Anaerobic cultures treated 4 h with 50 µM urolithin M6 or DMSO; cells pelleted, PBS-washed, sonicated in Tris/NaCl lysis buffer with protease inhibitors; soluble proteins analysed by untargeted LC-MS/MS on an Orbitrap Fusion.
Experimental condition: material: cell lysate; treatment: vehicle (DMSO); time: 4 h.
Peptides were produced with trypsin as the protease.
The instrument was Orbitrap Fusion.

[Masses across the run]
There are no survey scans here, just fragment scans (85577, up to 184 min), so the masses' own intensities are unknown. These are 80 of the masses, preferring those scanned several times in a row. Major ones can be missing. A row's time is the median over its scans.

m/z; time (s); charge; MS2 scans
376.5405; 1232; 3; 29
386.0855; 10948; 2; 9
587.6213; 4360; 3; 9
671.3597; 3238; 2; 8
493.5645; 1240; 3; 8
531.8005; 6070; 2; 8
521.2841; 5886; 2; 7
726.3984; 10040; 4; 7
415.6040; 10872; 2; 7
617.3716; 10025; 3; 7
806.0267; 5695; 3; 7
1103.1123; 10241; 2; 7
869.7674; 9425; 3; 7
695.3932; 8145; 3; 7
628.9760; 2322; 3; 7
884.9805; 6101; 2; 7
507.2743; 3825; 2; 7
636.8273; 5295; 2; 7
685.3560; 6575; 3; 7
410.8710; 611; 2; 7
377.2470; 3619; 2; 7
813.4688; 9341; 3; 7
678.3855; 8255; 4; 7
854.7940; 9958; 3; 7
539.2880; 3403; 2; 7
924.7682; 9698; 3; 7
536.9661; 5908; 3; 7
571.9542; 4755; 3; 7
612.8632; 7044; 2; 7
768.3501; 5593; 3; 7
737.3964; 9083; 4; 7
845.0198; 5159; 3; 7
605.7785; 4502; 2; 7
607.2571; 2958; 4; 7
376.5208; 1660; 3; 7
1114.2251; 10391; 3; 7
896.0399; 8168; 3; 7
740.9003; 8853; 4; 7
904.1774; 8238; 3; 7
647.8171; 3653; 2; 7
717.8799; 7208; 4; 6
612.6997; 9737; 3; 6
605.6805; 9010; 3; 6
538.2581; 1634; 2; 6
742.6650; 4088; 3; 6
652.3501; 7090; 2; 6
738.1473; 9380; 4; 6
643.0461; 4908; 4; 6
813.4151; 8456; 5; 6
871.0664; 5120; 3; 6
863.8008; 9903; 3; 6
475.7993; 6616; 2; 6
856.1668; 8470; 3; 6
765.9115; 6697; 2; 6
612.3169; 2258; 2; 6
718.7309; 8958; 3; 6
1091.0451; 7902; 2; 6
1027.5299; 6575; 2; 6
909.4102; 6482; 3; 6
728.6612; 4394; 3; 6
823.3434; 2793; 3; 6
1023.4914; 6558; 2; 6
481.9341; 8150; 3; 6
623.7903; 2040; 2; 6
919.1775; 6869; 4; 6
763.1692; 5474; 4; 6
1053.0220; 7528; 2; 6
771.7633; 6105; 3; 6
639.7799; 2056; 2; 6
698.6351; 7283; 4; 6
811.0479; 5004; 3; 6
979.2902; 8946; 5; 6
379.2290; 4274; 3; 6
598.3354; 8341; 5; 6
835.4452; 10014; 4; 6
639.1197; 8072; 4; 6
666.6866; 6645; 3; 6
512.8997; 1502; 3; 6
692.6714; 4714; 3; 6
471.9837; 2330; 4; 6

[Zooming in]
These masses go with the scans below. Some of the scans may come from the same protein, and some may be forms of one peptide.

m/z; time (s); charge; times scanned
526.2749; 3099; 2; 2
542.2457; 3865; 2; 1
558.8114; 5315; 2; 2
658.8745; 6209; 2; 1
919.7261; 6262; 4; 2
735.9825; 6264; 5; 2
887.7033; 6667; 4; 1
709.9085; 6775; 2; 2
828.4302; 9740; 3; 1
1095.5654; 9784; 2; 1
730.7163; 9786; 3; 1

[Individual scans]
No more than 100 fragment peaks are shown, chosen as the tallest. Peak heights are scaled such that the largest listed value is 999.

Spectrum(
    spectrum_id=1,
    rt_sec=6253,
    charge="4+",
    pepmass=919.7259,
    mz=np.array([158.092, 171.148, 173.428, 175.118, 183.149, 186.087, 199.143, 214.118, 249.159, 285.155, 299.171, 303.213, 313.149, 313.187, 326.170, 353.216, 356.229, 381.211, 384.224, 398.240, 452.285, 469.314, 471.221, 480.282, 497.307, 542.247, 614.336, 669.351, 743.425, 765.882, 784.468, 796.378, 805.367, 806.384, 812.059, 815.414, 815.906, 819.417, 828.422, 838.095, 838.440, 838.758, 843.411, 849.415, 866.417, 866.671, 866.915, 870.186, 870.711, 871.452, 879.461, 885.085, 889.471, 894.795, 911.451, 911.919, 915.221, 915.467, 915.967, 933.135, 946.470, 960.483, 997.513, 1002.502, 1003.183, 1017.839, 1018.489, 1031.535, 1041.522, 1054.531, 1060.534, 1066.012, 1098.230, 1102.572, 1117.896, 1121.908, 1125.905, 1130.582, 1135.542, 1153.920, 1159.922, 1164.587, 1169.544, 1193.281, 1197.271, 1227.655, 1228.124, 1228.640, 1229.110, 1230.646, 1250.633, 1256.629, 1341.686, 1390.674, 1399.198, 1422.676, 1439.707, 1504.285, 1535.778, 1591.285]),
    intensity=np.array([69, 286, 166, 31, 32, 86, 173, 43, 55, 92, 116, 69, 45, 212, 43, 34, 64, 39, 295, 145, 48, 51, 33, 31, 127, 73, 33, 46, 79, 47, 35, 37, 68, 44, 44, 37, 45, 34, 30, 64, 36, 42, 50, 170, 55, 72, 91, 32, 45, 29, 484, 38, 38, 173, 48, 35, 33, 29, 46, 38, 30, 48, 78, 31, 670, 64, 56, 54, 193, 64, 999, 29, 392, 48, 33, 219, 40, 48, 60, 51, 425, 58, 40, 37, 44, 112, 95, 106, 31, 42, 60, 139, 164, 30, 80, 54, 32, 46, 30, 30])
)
Sequence: VVNALGDPIDGLGPVKEEDYRPVEEEAPGIVDRK
Conf.: 0.90
Alternatives: nothing close
Annotated peaks: 158.09 internal NA-28; 171.15 a2; 186.09 internal NA; 199.14 b2; 214.12 internal VN; 285.16 internal VNA; 299.17 internal NAL; 303.21 y2; 313.19 b3; 326.17 internal DPI; 356.23 a4; 384.22 b4; 398.24 internal VNAL; 469.31 a5; 480.28 b5-17; 497.31 b5; 669.35 b7; 784.47 y7; 838.10 y22(3+); 870.19 y32(4+); 879.46 y15(2+); 894.80 y24(3+); 915.22 prec-18(4+); 915.47 prec-17(4+); 933.14 y25(3+); 1003.18 y27(3+); 1041.52 b20(2+); 1060.53 y29(3+); 1066.01 y18(2+); 1098.23 y30(3+); 1121.91 y31(3+); 1159.92 y32(3+); 1228.12 y21(2+); 1256.63 y22(2+); 1341.69 y12; 1390.67 y25-17(2+); 1399.20 y25(2+); 1504.29 y27(2+)

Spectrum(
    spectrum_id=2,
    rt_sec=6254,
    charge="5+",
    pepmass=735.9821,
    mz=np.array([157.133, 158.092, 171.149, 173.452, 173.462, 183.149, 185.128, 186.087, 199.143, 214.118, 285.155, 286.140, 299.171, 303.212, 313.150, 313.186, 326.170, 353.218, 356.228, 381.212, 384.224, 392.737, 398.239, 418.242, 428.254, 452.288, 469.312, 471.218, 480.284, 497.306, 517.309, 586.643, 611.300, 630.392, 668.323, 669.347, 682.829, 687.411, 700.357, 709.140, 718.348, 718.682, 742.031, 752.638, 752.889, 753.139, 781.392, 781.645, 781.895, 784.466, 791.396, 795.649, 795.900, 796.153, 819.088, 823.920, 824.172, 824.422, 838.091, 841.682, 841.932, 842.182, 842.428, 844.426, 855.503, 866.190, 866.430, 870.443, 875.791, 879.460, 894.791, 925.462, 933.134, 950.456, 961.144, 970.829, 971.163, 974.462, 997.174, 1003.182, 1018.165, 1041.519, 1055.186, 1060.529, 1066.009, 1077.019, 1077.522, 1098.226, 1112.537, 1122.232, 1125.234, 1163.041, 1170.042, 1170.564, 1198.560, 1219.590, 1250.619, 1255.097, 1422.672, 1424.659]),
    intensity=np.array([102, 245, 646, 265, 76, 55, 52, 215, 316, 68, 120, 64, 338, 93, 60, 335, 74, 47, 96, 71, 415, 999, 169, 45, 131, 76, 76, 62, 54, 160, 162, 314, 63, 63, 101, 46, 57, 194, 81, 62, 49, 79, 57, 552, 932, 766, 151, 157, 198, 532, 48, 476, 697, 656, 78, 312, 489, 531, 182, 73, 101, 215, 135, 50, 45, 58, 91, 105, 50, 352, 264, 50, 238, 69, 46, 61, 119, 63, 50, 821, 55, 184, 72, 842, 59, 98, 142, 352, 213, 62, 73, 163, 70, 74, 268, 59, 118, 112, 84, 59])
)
Same neutral mass as scan 1, at another charge and at about the same time. Recurring here: that scan's y15(2+), y18(2+), y22(3+), y24(3+), y25(3+), y27(3+), y29(3+) and y30(3+).
Sequence: VVNALGDPIDGLGPVKEEDYRPVEEEAPGIVDRK
Conf.: 0.99
Alternatives: nothing close
Annotated peaks: 157.13 internal AL-28; 158.09 internal NA-28; 171.15 a2; 185.13 internal AL; 186.09 internal NA; 199.14 b2; 214.12 internal VN; 285.16 internal VNA; 286.14 internal LGD; 299.17 internal NAL; 303.21 y2; 313.19 b3; 326.17 internal DPI; 356.23 a4; 384.22 b4; 392.74 y7(2+); 398.24 internal VNAL; 418.24 y3; 428.25 y8(2+); 469.31 a5; 480.28 b5-17; 497.31 b5; 517.31 y4; 586.64 y15(3+); 630.39 y5; 687.41 y6; 784.47 y7; 819.09 y21(3+); 838.09 y22(3+); 855.50 y8; 875.79 y23(3+); 879.46 y15(2+); 894.79 y24(3+); 933.13 y25(3+); 970.83 y26(3+); 971.16 y26(3+) 13C; 1003.18 y27(3+); 1041.52 b20(2+); 1060.53 y29(3+); 1066.01 y18(2+); 1098.23 y30(3+); 1125.23 b32(3+)

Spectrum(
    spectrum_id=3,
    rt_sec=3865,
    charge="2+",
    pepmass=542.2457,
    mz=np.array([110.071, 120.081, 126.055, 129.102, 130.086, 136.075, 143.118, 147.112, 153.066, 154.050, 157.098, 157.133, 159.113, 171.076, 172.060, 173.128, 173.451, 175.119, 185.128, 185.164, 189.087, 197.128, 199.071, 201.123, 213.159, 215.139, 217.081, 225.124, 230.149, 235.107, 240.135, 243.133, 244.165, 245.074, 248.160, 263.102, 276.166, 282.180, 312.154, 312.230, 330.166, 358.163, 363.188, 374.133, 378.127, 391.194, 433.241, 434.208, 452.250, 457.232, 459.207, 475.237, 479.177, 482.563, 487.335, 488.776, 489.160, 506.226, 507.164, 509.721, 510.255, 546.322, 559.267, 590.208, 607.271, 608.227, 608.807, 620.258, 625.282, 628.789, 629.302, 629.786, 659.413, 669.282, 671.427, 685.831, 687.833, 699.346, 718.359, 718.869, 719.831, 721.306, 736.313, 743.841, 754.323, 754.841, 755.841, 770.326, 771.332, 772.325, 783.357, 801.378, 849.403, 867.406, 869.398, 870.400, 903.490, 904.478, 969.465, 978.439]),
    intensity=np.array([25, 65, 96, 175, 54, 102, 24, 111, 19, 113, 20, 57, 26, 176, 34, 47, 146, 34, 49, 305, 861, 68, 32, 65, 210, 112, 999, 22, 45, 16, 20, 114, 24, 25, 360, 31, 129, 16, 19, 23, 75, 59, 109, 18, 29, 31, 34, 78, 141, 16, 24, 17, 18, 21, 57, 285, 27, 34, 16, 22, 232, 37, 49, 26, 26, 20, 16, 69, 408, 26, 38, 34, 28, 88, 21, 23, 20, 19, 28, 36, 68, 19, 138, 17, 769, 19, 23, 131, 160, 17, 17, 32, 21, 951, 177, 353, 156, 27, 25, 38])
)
Sequence: SEIEDFDTK
Conf.: 0.99
Alternatives: nothing close
Annotated peaks: 120.08 Imm-F; 129.10 y1-18; 130.09 y1-17; 147.11 y1; 189.09 a2; 199.07 b2-18; 215.14 internal EI-28; 217.08 b2; 225.12 internal EI-18; 230.15 y2-18; 235.11 internal DF-28; 243.13 internal EI; 248.16 y2; 263.10 internal DF; 312.15 b3-18; 330.17 b3; 358.16 internal IED; 363.19 y3; 378.13 internal DFD; 434.21 y7(2+); 459.21 b4; 479.18 internal DFDT; 510.26 y4; 607.27 y5-18; 625.28 y5; 721.31 b6; 736.31 y6-18; 754.32 y6; 849.40 y7-18; 867.41 y7; 978.44 y8-18
Probable co-eluting peptide: LVVTYDDTR/2 at m/z 541.28, with 175.12 y1; 213.16 b2; 276.17 y2; 312.23 b3; 391.19 y3; 669.28 y5; 770.33 y6; 869.40 y7

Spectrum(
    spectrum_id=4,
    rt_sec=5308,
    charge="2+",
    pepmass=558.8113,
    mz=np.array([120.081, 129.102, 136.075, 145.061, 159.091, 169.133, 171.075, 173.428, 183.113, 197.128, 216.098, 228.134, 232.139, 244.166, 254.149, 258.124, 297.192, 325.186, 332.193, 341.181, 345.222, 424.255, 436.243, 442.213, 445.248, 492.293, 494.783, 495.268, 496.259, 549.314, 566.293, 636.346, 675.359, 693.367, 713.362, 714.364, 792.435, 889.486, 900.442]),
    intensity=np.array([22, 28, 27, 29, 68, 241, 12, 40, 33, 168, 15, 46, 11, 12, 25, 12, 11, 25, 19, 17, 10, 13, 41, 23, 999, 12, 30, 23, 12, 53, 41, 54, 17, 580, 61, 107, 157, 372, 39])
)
Sequence: AGVPVGSGFLGR
Conf.: 0.99
Alternatives: nothing close
Annotated peaks: 120.08 Imm-F; 169.13 internal VP-28; 197.13 internal VP; 228.13 b3; 232.14 y2; 254.15 internal GVP; 297.19 a4; 325.19 b4; 341.18 internal PVGS; 345.22 y3; 424.26 b5; 436.24 y9-18(2+); 445.25 y9(2+); 492.29 y4; 494.78 y10(2+); 549.31 y5; 636.35 y6; 675.36 y7-18; 693.37 y7; 792.44 y8; 889.49 y9
Probable co-eluting peptide: SGAWFAYGGAK/2 at m/z 557.77, with 145.06 b2; 216.10 b3; 332.19 y4; 566.29 y6; 713.36 y7

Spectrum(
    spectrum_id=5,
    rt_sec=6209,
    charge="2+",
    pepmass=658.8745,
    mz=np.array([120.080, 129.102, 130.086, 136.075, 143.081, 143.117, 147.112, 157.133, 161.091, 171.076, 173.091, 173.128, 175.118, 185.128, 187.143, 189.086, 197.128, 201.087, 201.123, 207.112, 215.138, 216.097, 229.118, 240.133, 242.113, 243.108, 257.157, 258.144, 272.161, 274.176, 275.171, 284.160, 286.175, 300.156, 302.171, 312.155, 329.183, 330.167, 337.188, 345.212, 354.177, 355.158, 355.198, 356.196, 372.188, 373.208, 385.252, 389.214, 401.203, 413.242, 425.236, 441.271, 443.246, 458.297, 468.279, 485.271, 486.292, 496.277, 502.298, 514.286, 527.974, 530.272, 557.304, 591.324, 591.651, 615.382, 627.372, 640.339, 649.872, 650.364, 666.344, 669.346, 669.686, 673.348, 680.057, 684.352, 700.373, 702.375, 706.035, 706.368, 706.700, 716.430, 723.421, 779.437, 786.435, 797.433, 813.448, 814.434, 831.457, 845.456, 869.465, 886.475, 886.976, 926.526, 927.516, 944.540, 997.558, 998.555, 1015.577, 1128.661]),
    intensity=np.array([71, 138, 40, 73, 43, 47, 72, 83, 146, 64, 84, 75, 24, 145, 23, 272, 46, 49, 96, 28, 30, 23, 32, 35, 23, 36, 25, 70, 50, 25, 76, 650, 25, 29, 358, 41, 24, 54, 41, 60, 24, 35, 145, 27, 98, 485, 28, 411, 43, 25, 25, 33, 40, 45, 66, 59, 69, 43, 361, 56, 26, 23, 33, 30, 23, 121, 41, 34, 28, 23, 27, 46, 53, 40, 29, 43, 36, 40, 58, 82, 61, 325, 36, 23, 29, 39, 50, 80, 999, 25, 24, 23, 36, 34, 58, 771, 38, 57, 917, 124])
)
Sequence: TSIAIDTILNQK
Conf.: 0.99
Alternatives: nothing close
Annotated peaks: 129.10 y1-18; 130.09 y1-17; 147.11 y1; 157.13 internal IA-28; 161.09 a2; 171.08 b2-18; 173.13 internal SI-28; 185.13 internal IA; 187.14 internal TI-28; 189.09 b2; 197.13 internal TI-18; 201.12 internal SI; 215.14 internal TI; 229.12 internal ID; 243.11 internal NQ; 258.14 y2-17; 272.16 internal SIA; 274.18 a3; 275.17 y2; 284.16 b3-18; 300.16 internal AID; 302.17 b3; 312.16 internal IDT-18; 330.17 internal IDT; 345.21 a4; 355.20 b4-18; 372.19 y3-17; 373.21 b4; 389.21 y3; 401.20 internal AIDT; 413.24 internal IAID; 458.30 a5; 468.28 b5-18; 485.27 y4-17; 486.29 b5; 502.30 y4; 615.38 y5; 649.87 prec-18(2+); 650.36 prec-17(2+); 684.35 b7-18; 716.43 y6; 797.43 b8-18; 813.45 y7-18; 814.43 y7-17; 831.46 y7; 926.53 y8-18; 927.52 y8-17; 944.54 y8; 997.56 y9-18; 998.56 y9-17; 1015.58 y9; 1128.66 y10

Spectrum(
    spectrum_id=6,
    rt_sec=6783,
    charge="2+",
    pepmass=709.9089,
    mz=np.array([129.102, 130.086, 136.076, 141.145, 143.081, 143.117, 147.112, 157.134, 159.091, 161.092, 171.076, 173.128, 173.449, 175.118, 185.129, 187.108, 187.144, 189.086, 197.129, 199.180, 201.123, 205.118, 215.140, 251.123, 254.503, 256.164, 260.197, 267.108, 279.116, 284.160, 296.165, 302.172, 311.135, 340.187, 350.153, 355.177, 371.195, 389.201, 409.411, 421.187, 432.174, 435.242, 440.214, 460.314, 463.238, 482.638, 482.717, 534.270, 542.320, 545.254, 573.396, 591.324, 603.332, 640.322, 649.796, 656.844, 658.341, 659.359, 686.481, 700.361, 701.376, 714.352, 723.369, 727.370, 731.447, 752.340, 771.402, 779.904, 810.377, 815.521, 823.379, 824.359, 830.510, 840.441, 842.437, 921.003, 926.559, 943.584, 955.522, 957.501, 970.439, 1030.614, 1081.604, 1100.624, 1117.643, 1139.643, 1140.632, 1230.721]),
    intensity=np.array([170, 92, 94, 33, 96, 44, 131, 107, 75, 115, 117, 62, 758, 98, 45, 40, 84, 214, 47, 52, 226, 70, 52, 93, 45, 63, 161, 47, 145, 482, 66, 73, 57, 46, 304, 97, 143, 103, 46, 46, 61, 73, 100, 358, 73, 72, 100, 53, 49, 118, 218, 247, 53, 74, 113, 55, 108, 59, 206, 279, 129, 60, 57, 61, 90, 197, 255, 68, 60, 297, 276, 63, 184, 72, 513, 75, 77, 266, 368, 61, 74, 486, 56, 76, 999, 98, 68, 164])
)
Sequence: STISSQEIISIIK
Conf.: 0.99
Alternatives: nothing close
Annotated peaks: 129.10 y1-18; 130.09 y1-17; 147.11 y1; 161.09 a2; 171.08 b2-18; 189.09 b2; 260.20 y2; 284.16 b3-18; 302.17 b3; 371.20 b4-18; 389.20 b4; 432.17 internal SSQE; 460.31 y4; 573.40 y5; 686.48 y6; 815.52 y7; 926.56 y8-17; 943.58 y8; 1030.61 y9; 1100.62 y10-17; 1117.64 y10; 1230.72 y11
Probable co-eluting peptide: FMAIIAAPEGLER/2 at m/z 709.38, with 175.12 y1; 279.12 b2; 350.15 b3; 463.24 b4; 700.36 y6; 771.40 y7; 842.44 y8; 955.52 y9; 1139.64 y11

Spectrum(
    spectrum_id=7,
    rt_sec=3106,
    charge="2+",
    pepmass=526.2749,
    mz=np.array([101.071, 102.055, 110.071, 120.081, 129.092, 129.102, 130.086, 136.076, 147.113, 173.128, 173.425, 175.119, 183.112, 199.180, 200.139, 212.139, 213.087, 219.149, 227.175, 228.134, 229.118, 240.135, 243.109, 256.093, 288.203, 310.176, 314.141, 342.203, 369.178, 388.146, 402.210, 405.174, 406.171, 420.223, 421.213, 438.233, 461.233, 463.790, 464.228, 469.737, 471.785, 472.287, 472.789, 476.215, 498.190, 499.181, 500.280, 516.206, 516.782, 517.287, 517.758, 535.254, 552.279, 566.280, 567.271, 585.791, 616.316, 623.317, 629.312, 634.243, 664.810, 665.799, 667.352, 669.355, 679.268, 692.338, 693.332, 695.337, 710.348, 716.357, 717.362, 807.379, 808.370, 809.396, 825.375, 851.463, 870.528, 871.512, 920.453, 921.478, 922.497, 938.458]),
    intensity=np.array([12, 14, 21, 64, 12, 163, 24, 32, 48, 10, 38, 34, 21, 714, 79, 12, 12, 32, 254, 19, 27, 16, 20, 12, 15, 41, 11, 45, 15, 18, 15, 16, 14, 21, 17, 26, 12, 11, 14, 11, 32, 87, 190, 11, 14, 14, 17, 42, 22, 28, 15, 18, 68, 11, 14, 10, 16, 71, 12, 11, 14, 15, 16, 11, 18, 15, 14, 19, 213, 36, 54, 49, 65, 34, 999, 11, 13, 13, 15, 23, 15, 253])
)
Sequence: ILDSANQYK
Conf.: 0.99
Alternatives: nothing close
Annotated peaks: 101.07 Imm-Q; 129.10 y1-18; 130.09 y1-17; 136.08 Imm-Y; 147.11 y1; 199.18 a2; 227.18 b2; 229.12 internal LD; 243.11 internal NQ; 310.18 y2; 342.20 b3; 388.15 internal DSAN; 406.17 internal NQY; 420.22 y3-18; 421.21 y3-17; 438.23 y3; 469.74 y8(2+); 517.76 prec-17(2+); 535.25 y4-17; 552.28 y4; 623.32 y5; 692.34 y6-18; 710.35 y6; 825.38 y7; 920.45 y8-18; 938.46 y8

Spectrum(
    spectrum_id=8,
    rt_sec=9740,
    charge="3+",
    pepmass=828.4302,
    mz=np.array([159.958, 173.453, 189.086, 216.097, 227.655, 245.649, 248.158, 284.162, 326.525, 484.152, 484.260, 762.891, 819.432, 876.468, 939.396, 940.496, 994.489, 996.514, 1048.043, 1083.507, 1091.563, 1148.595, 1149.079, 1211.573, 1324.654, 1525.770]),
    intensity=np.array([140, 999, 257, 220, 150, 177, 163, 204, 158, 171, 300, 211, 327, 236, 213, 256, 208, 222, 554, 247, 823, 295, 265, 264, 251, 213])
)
Compared with scan 6, this peptide measures about 1064.47 Da heavier. The peaks in common include that scan's b2. Moved by the same mass: scan 6's y1 to 1211.57 (y10 here), y2 to 1324.65 (y11 here).
Sequence: STISSQEIISIIKSEIEDFDTK
Conf.: 0.90
Alternatives: nothing close
Annotated peaks: 189.09 b2; 216.10 internal SQ; 248.16 y2; 284.16 b3-18; 762.89 y13(2+); 819.43 y14(2+); 940.50 y16(2+); 1048.04 y18(2+); 1091.56 y19(2+); 1211.57 y10; 1324.65 y11

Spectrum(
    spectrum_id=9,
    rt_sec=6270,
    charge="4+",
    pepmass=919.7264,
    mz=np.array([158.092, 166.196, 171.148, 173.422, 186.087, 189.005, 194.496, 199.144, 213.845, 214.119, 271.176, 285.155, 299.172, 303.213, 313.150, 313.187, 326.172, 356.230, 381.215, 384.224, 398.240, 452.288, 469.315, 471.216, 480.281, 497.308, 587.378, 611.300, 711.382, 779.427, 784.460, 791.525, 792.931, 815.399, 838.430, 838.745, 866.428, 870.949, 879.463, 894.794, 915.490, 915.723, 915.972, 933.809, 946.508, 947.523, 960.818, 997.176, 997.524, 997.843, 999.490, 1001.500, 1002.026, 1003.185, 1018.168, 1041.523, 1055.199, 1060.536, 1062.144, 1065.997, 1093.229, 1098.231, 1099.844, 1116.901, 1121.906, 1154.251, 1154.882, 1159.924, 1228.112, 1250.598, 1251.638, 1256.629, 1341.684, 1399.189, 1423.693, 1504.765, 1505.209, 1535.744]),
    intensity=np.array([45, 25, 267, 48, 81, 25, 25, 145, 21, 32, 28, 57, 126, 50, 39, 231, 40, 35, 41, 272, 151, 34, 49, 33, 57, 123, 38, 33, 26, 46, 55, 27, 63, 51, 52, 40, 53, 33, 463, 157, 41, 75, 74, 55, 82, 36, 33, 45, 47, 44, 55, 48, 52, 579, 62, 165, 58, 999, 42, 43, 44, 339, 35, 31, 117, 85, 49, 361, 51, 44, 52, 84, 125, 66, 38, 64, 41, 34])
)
Same precursor as scan 1 and at about the same time. Recurring here: that scan's y22(2+), y24(3+), y25(2+), y27(3+), y29(3+), y30(3+), y31(3+) and y32(3+).
Sequence: VVNALGDPIDGLGPVKEEDYRPVEEEAPGIVDRK
Conf.: 0.90
Alternatives: nothing close
Annotated peaks: 158.09 internal NA-28; 171.15 a2; 186.09 internal NA; 199.14 b2; 214.12 internal VN; 285.16 internal VNA; 299.17 internal NAL; 303.21 y2; 313.19 b3; 326.17 internal DPI; 356.23 a4; 384.22 b4; 398.24 internal VNAL; 469.32 a5; 480.28 b5-17; 497.31 b5; 784.46 y7; 870.95 y15-17(2+); 879.46 y15(2+); 894.79 y24(3+); 997.18 b28(3+); 1001.50 y17(2+); 1003.19 y27(3+); 1041.52 b20(2+); 1060.54 y29(3+); 1098.23 y30(3+); 1121.91 y31(3+); 1159.92 y32(3+); 1228.11 y21(2+); 1256.63 y22(2+); 1341.68 y12; 1399.19 y25(2+)

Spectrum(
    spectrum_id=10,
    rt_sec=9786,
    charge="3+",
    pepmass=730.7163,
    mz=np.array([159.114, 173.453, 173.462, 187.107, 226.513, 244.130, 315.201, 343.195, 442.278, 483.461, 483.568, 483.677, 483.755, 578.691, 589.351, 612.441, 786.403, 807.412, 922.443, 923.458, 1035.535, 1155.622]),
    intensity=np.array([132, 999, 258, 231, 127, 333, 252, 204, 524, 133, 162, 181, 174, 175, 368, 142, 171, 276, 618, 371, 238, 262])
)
Sequence: SVGVPMETGILAIDSMFPIGR
Conf.: 0.90
Alternatives: nothing close
Annotated peaks: 159.11 a2; 187.11 b2; 244.13 b3; 315.20 a4; 343.20 b4; 442.28 y4; 589.35 y5; 807.41 y7; 922.44 y8; 1035.54 y9; 1155.62 b12

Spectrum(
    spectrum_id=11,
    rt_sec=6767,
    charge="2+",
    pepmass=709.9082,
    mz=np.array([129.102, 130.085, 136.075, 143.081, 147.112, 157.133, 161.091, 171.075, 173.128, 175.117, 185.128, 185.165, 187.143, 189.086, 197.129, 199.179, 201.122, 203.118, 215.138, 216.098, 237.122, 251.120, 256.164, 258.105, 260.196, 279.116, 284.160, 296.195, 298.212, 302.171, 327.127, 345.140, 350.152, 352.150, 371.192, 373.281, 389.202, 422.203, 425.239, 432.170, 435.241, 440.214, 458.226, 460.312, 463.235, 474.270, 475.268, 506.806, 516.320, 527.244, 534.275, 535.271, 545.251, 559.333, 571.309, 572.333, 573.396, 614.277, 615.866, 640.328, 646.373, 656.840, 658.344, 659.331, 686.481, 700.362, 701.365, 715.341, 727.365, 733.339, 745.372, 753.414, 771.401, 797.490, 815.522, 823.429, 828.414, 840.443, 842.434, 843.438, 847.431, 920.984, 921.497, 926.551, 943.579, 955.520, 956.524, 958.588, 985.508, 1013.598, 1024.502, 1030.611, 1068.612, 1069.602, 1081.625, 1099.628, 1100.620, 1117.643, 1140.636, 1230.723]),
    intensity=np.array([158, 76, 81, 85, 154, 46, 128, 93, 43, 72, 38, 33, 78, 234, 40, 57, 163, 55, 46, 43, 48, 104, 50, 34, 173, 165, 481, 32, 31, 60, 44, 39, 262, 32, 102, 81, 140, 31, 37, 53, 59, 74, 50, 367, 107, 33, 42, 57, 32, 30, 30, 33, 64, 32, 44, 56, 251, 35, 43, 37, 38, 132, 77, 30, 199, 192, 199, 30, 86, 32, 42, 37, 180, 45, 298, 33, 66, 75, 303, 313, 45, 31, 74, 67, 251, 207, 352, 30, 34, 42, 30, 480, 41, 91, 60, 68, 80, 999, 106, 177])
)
Same precursor as scan 6 and at about the same time. Recurring here: scan 6's y4, y5, y6, y7, y8, y9, y10 and y11.
Sequence: STISSQEIISIIK
Conf.: 0.99
Alternatives: nothing close
Annotated peaks: 129.10 y1-18; 130.09 y1-17; 147.11 y1; 161.09 a2; 171.08 b2-18; 173.13 internal IS-28; 187.14 internal TI-28; 189.09 b2; 197.13 internal TI-18; 201.12 internal IS; 215.14 internal TI; 216.10 internal SQ; 258.11 internal QE; 260.20 y2; 284.16 b3-18; 302.17 b3; 327.13 internal SQE-18; 345.14 internal SQE; 371.19 b4-18; 373.28 y3; 389.20 b4; 432.17 internal SSQE; 458.23 b5-18; 460.31 y4; 506.81 y9-18(2+); 573.40 y5; 615.87 y11(2+); 686.48 y6; 733.34 b7; 815.52 y7; 828.41 b8-18; 926.55 y8-17; 943.58 y8; 1030.61 y9; 1099.63 y10-18; 1100.62 y10-17; 1117.64 y10; 1230.72 y11
Probable co-eluting peptide: FMAIIAAPEGLER/2 at m/z 709.38, with 175.12 y1; 279.12 b2; 350.15 b3; 463.24 b4; 700.36 y6; 771.40 y7; 842.43 y8; 955.52 y9

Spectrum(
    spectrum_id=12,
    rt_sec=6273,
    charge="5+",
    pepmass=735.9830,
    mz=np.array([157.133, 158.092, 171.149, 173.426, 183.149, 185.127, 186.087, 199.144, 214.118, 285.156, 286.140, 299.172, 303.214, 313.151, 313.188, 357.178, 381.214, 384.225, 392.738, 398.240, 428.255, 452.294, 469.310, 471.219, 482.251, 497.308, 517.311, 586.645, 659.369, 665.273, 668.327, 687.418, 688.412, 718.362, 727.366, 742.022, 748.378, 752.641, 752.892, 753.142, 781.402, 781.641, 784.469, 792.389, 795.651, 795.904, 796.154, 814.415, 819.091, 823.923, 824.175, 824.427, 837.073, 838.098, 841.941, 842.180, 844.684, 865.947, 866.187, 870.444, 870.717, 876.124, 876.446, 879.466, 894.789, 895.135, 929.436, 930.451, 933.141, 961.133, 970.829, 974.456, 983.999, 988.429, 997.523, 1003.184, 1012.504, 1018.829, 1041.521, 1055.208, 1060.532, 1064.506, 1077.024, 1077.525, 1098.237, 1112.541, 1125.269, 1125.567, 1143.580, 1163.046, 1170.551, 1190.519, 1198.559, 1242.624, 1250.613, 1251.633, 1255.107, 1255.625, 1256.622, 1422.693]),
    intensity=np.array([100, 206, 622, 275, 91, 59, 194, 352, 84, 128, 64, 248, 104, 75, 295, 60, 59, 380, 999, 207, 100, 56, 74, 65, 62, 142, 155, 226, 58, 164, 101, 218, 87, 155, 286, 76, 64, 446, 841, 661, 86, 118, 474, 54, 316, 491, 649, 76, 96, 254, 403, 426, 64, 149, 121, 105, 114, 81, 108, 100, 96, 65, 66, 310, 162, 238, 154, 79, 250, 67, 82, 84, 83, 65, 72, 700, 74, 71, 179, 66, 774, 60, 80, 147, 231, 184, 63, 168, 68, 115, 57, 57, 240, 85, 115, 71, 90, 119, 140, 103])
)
Same neutral mass as scan 9, at another charge and at about the same time. The peaks in common include scan 9's y2, y7, y15(2+), y22(2+), y24(3+), y27(3+), y29(3+) and y30(3+).
Sequence: VVNALGDPIDGLGPVKEEDYRPVEEEAPGIVDRK
Conf.: 0.99
Alternatives: nothing close
Annotated peaks: 171.15 a2; 199.14 b2; 285.16 internal VNA; 286.14 internal LGD; 299.17 internal NAL; 303.21 y2; 313.19 b3; 357.18 internal ALGD; 384.23 b4; 392.74 y7(2+); 398.24 internal VNAL; 428.26 y8(2+); 497.31 b5; 517.31 y4; 586.65 y15(3+); 687.42 y6; 784.47 y7; 819.09 y21(3+); 838.10 y22(3+); 879.47 y15(2+); 894.79 y24(3+); 933.14 y25(3+); 970.83 y26(3+); 1003.18 y27(3+); 1041.52 b20(2+); 1060.53 y29(3+); 1098.24 y30(3+); 1242.62 y11; 1256.62 y22(2+)

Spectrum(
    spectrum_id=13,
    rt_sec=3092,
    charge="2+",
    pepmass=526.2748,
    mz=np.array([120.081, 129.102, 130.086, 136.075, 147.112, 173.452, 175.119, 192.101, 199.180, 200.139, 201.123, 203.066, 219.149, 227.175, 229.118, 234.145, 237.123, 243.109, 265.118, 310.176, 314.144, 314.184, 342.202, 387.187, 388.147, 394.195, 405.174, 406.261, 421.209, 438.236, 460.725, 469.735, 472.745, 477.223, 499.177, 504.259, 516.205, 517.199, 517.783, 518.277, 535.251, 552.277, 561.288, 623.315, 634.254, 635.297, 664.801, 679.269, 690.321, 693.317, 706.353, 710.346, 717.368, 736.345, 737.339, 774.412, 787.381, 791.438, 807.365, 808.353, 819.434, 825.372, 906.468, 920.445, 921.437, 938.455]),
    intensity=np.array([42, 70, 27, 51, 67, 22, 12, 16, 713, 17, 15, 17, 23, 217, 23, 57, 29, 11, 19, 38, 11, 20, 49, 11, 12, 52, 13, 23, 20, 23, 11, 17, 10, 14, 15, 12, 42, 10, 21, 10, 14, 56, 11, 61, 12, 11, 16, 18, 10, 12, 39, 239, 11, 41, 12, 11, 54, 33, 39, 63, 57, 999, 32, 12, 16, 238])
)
The same precursor as scan 7 and at about the same time. Recurring here: that scan's y2, y3, y4, y5, y6, y7, y8 and y8(2+).
Sequence: ILDSANQYK
Conf.: 0.99
Alternatives: nothing close
Annotated peaks: 129.10 y1-18; 130.09 y1-17; 136.08 Imm-Y; 147.11 y1; 199.18 a2; 201.12 internal LD-28; 203.07 internal DS; 227.18 b2; 229.12 internal LD; 243.11 internal NQ; 310.18 y2; 314.14 internal ANQ; 342.20 b3; 387.19 internal LDSA; 388.15 internal DSAN; 421.21 y3-17; 438.24 y3; 460.73 y8-18(2+); 469.74 y8(2+); 535.25 y4-17; 552.28 y4; 623.32 y5; 693.32 y6-17; 710.35 y6; 807.37 y7-18; 808.35 y7-17; 825.37 y7; 920.45 y8-18; 921.44 y8-17; 938.46 y8

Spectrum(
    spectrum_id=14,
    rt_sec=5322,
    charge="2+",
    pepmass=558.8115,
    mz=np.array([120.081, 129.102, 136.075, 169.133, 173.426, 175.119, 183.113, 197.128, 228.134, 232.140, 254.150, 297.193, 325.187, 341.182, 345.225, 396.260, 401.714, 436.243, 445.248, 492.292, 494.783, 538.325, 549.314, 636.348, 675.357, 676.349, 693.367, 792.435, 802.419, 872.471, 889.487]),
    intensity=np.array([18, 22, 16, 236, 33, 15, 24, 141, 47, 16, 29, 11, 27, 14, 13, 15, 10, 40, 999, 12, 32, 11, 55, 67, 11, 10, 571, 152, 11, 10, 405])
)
The same precursor as scan 4 and at about the same time. Recurring here: that scan's y4, y5, y6, y7, y8, y9, y9(2+) and y10(2+).
Sequence: AGVPVGSGFLGR
Conf.: 0.99
Alternatives: nothing close
Annotated peaks: 120.08 Imm-F; 169.13 internal VP-28; 175.12 y1; 197.13 internal VP; 228.13 b3; 232.14 y2; 254.15 internal GVP; 297.19 a4; 325.19 b4; 341.18 internal PVGS; 345.23 y3; 436.24 y9-18(2+); 445.25 y9(2+); 492.29 y4; 494.78 y10(2+); 549.31 y5; 636.35 y6; 675.36 y7-18; 693.37 y7; 792.44 y8; 889.49 y9

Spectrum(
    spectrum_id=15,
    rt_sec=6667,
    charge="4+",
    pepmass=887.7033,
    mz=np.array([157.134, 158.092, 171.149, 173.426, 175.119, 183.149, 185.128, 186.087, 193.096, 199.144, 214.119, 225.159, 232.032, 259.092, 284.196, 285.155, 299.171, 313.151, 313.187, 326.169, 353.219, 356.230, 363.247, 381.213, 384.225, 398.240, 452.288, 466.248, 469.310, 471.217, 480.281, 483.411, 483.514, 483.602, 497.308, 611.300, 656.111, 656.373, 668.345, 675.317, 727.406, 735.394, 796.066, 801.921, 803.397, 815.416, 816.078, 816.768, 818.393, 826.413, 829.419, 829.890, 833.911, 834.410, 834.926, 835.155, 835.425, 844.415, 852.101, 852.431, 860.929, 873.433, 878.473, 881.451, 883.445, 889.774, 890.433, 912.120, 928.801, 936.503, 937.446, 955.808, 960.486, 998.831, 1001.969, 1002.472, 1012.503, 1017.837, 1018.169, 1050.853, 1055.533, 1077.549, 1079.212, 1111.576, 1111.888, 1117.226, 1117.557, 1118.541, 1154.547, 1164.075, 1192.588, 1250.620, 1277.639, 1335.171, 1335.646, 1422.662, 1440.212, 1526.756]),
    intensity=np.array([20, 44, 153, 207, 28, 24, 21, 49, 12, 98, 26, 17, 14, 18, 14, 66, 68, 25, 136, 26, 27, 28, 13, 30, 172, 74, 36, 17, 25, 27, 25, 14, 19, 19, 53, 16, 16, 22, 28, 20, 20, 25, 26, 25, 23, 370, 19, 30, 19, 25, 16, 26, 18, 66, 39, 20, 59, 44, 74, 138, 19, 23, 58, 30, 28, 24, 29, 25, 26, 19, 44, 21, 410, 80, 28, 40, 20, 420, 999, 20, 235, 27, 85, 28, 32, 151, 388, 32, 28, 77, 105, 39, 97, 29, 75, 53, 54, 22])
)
Compared with scan 2, this peptide measures about 128.09 Da lighter. Recurring here: scan 2's b2, b3, b4 and b5. Moved by the same mass, divided by the ion's charge: scan 2's y2 to 175.12 (y1 here), y7 to 656.37 (y6 here), y8 to 727.41 (y7 here), y15(2+) to 815.42 (y14(2+) here), y18(2+) to 1001.97 (y17(2+) here).
Sequence: VVNALGDPIDGLGPVKEEDYRPVEEEAPGIVDR
Conf.: 0.99
Alternatives: nothing close
Annotated peaks: 157.13 internal AL-28; 158.09 y1-17; 171.15 a2; 175.12 y1; 185.13 internal AL; 186.09 internal NA; 199.14 b2; 214.12 internal VN; 259.09 internal EE; 285.16 internal VNA; 299.17 internal NAL; 313.19 b3; 326.17 internal DPI; 356.23 a4; 384.23 b4; 398.24 internal VNAL; 469.31 a5; 480.28 b5-17; 497.31 b5; 656.37 y6; 727.41 y7; 815.42 y14(2+); 852.10 y23(3+); 852.43 y23(3+) 13C; 883.45 prec-17(4+); 890.43 y24(3+); 937.45 y16(2+); 960.49 y26(3+); 998.83 y27(3+); 1001.97 y17(2+); 1002.47 y17(2+) 13C; 1017.84 y28(3+); 1018.17 y28(3+) 13C; 1055.53 y29(3+); 1079.21 y30(3+); 1117.23 y31(3+); 1117.56 y31(3+) 13C; 1164.08 y20(2+); 1192.59 y21(2+); 1277.64 y23(2+); 1335.17 y24(2+); 1440.21 y26(2+)

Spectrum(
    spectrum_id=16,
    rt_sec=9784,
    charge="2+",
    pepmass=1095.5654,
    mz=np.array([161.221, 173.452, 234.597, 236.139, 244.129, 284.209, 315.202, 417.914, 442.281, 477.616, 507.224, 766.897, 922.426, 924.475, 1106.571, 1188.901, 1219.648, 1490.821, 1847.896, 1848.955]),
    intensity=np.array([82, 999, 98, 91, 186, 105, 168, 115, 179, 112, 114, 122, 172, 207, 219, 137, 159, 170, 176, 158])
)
Sequence: SVGVPMETGILAIDSMFPIGR
Conf.: 0.90
Alternatives: nothing close
Annotated peaks: 244.13 b3; 442.28 y4; 924.48 y17(2+); 1106.57 y10; 1219.65 y11; 1490.82 y14

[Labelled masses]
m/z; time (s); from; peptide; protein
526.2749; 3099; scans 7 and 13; ILDSANQYK; a variant or close relative of atpA
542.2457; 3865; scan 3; SEIEDFDTK; atpA
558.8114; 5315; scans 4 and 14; AGVPVGSGFLGR; atpA
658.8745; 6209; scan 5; TSIAIDTILNQK; atpA
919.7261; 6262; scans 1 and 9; VVNALGDPIDGLGPVKEEDYRPVEEEAPGIVDRK; atpA
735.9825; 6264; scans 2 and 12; VVNALGDPIDGLGPVKEEDYRPVEEEAPGIVDRK; atpA
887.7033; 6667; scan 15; VVNALGDPIDGLGPVKEEDYRPVEEEAPGIVDR; atpA
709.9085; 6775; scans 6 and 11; STISSQEIISIIK; atpA
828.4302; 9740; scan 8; STISSQEIISIIKSEIEDFDTK; atpA
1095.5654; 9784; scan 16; SVGVPMETGILAIDSMFPIGR; atpA
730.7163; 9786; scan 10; SVGVPMETGILAIDSMFPIGR; atpA

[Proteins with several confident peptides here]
- Scans 1, 2, 3, 4, 5, 6, 7, 8, 9, 10, 11, 12, 13, 14, 15 and 16: 9 peptides of ATP synthase subunit alpha (atpA, A0ABV1DG61, Enterocloster hominis) or of its close relatives.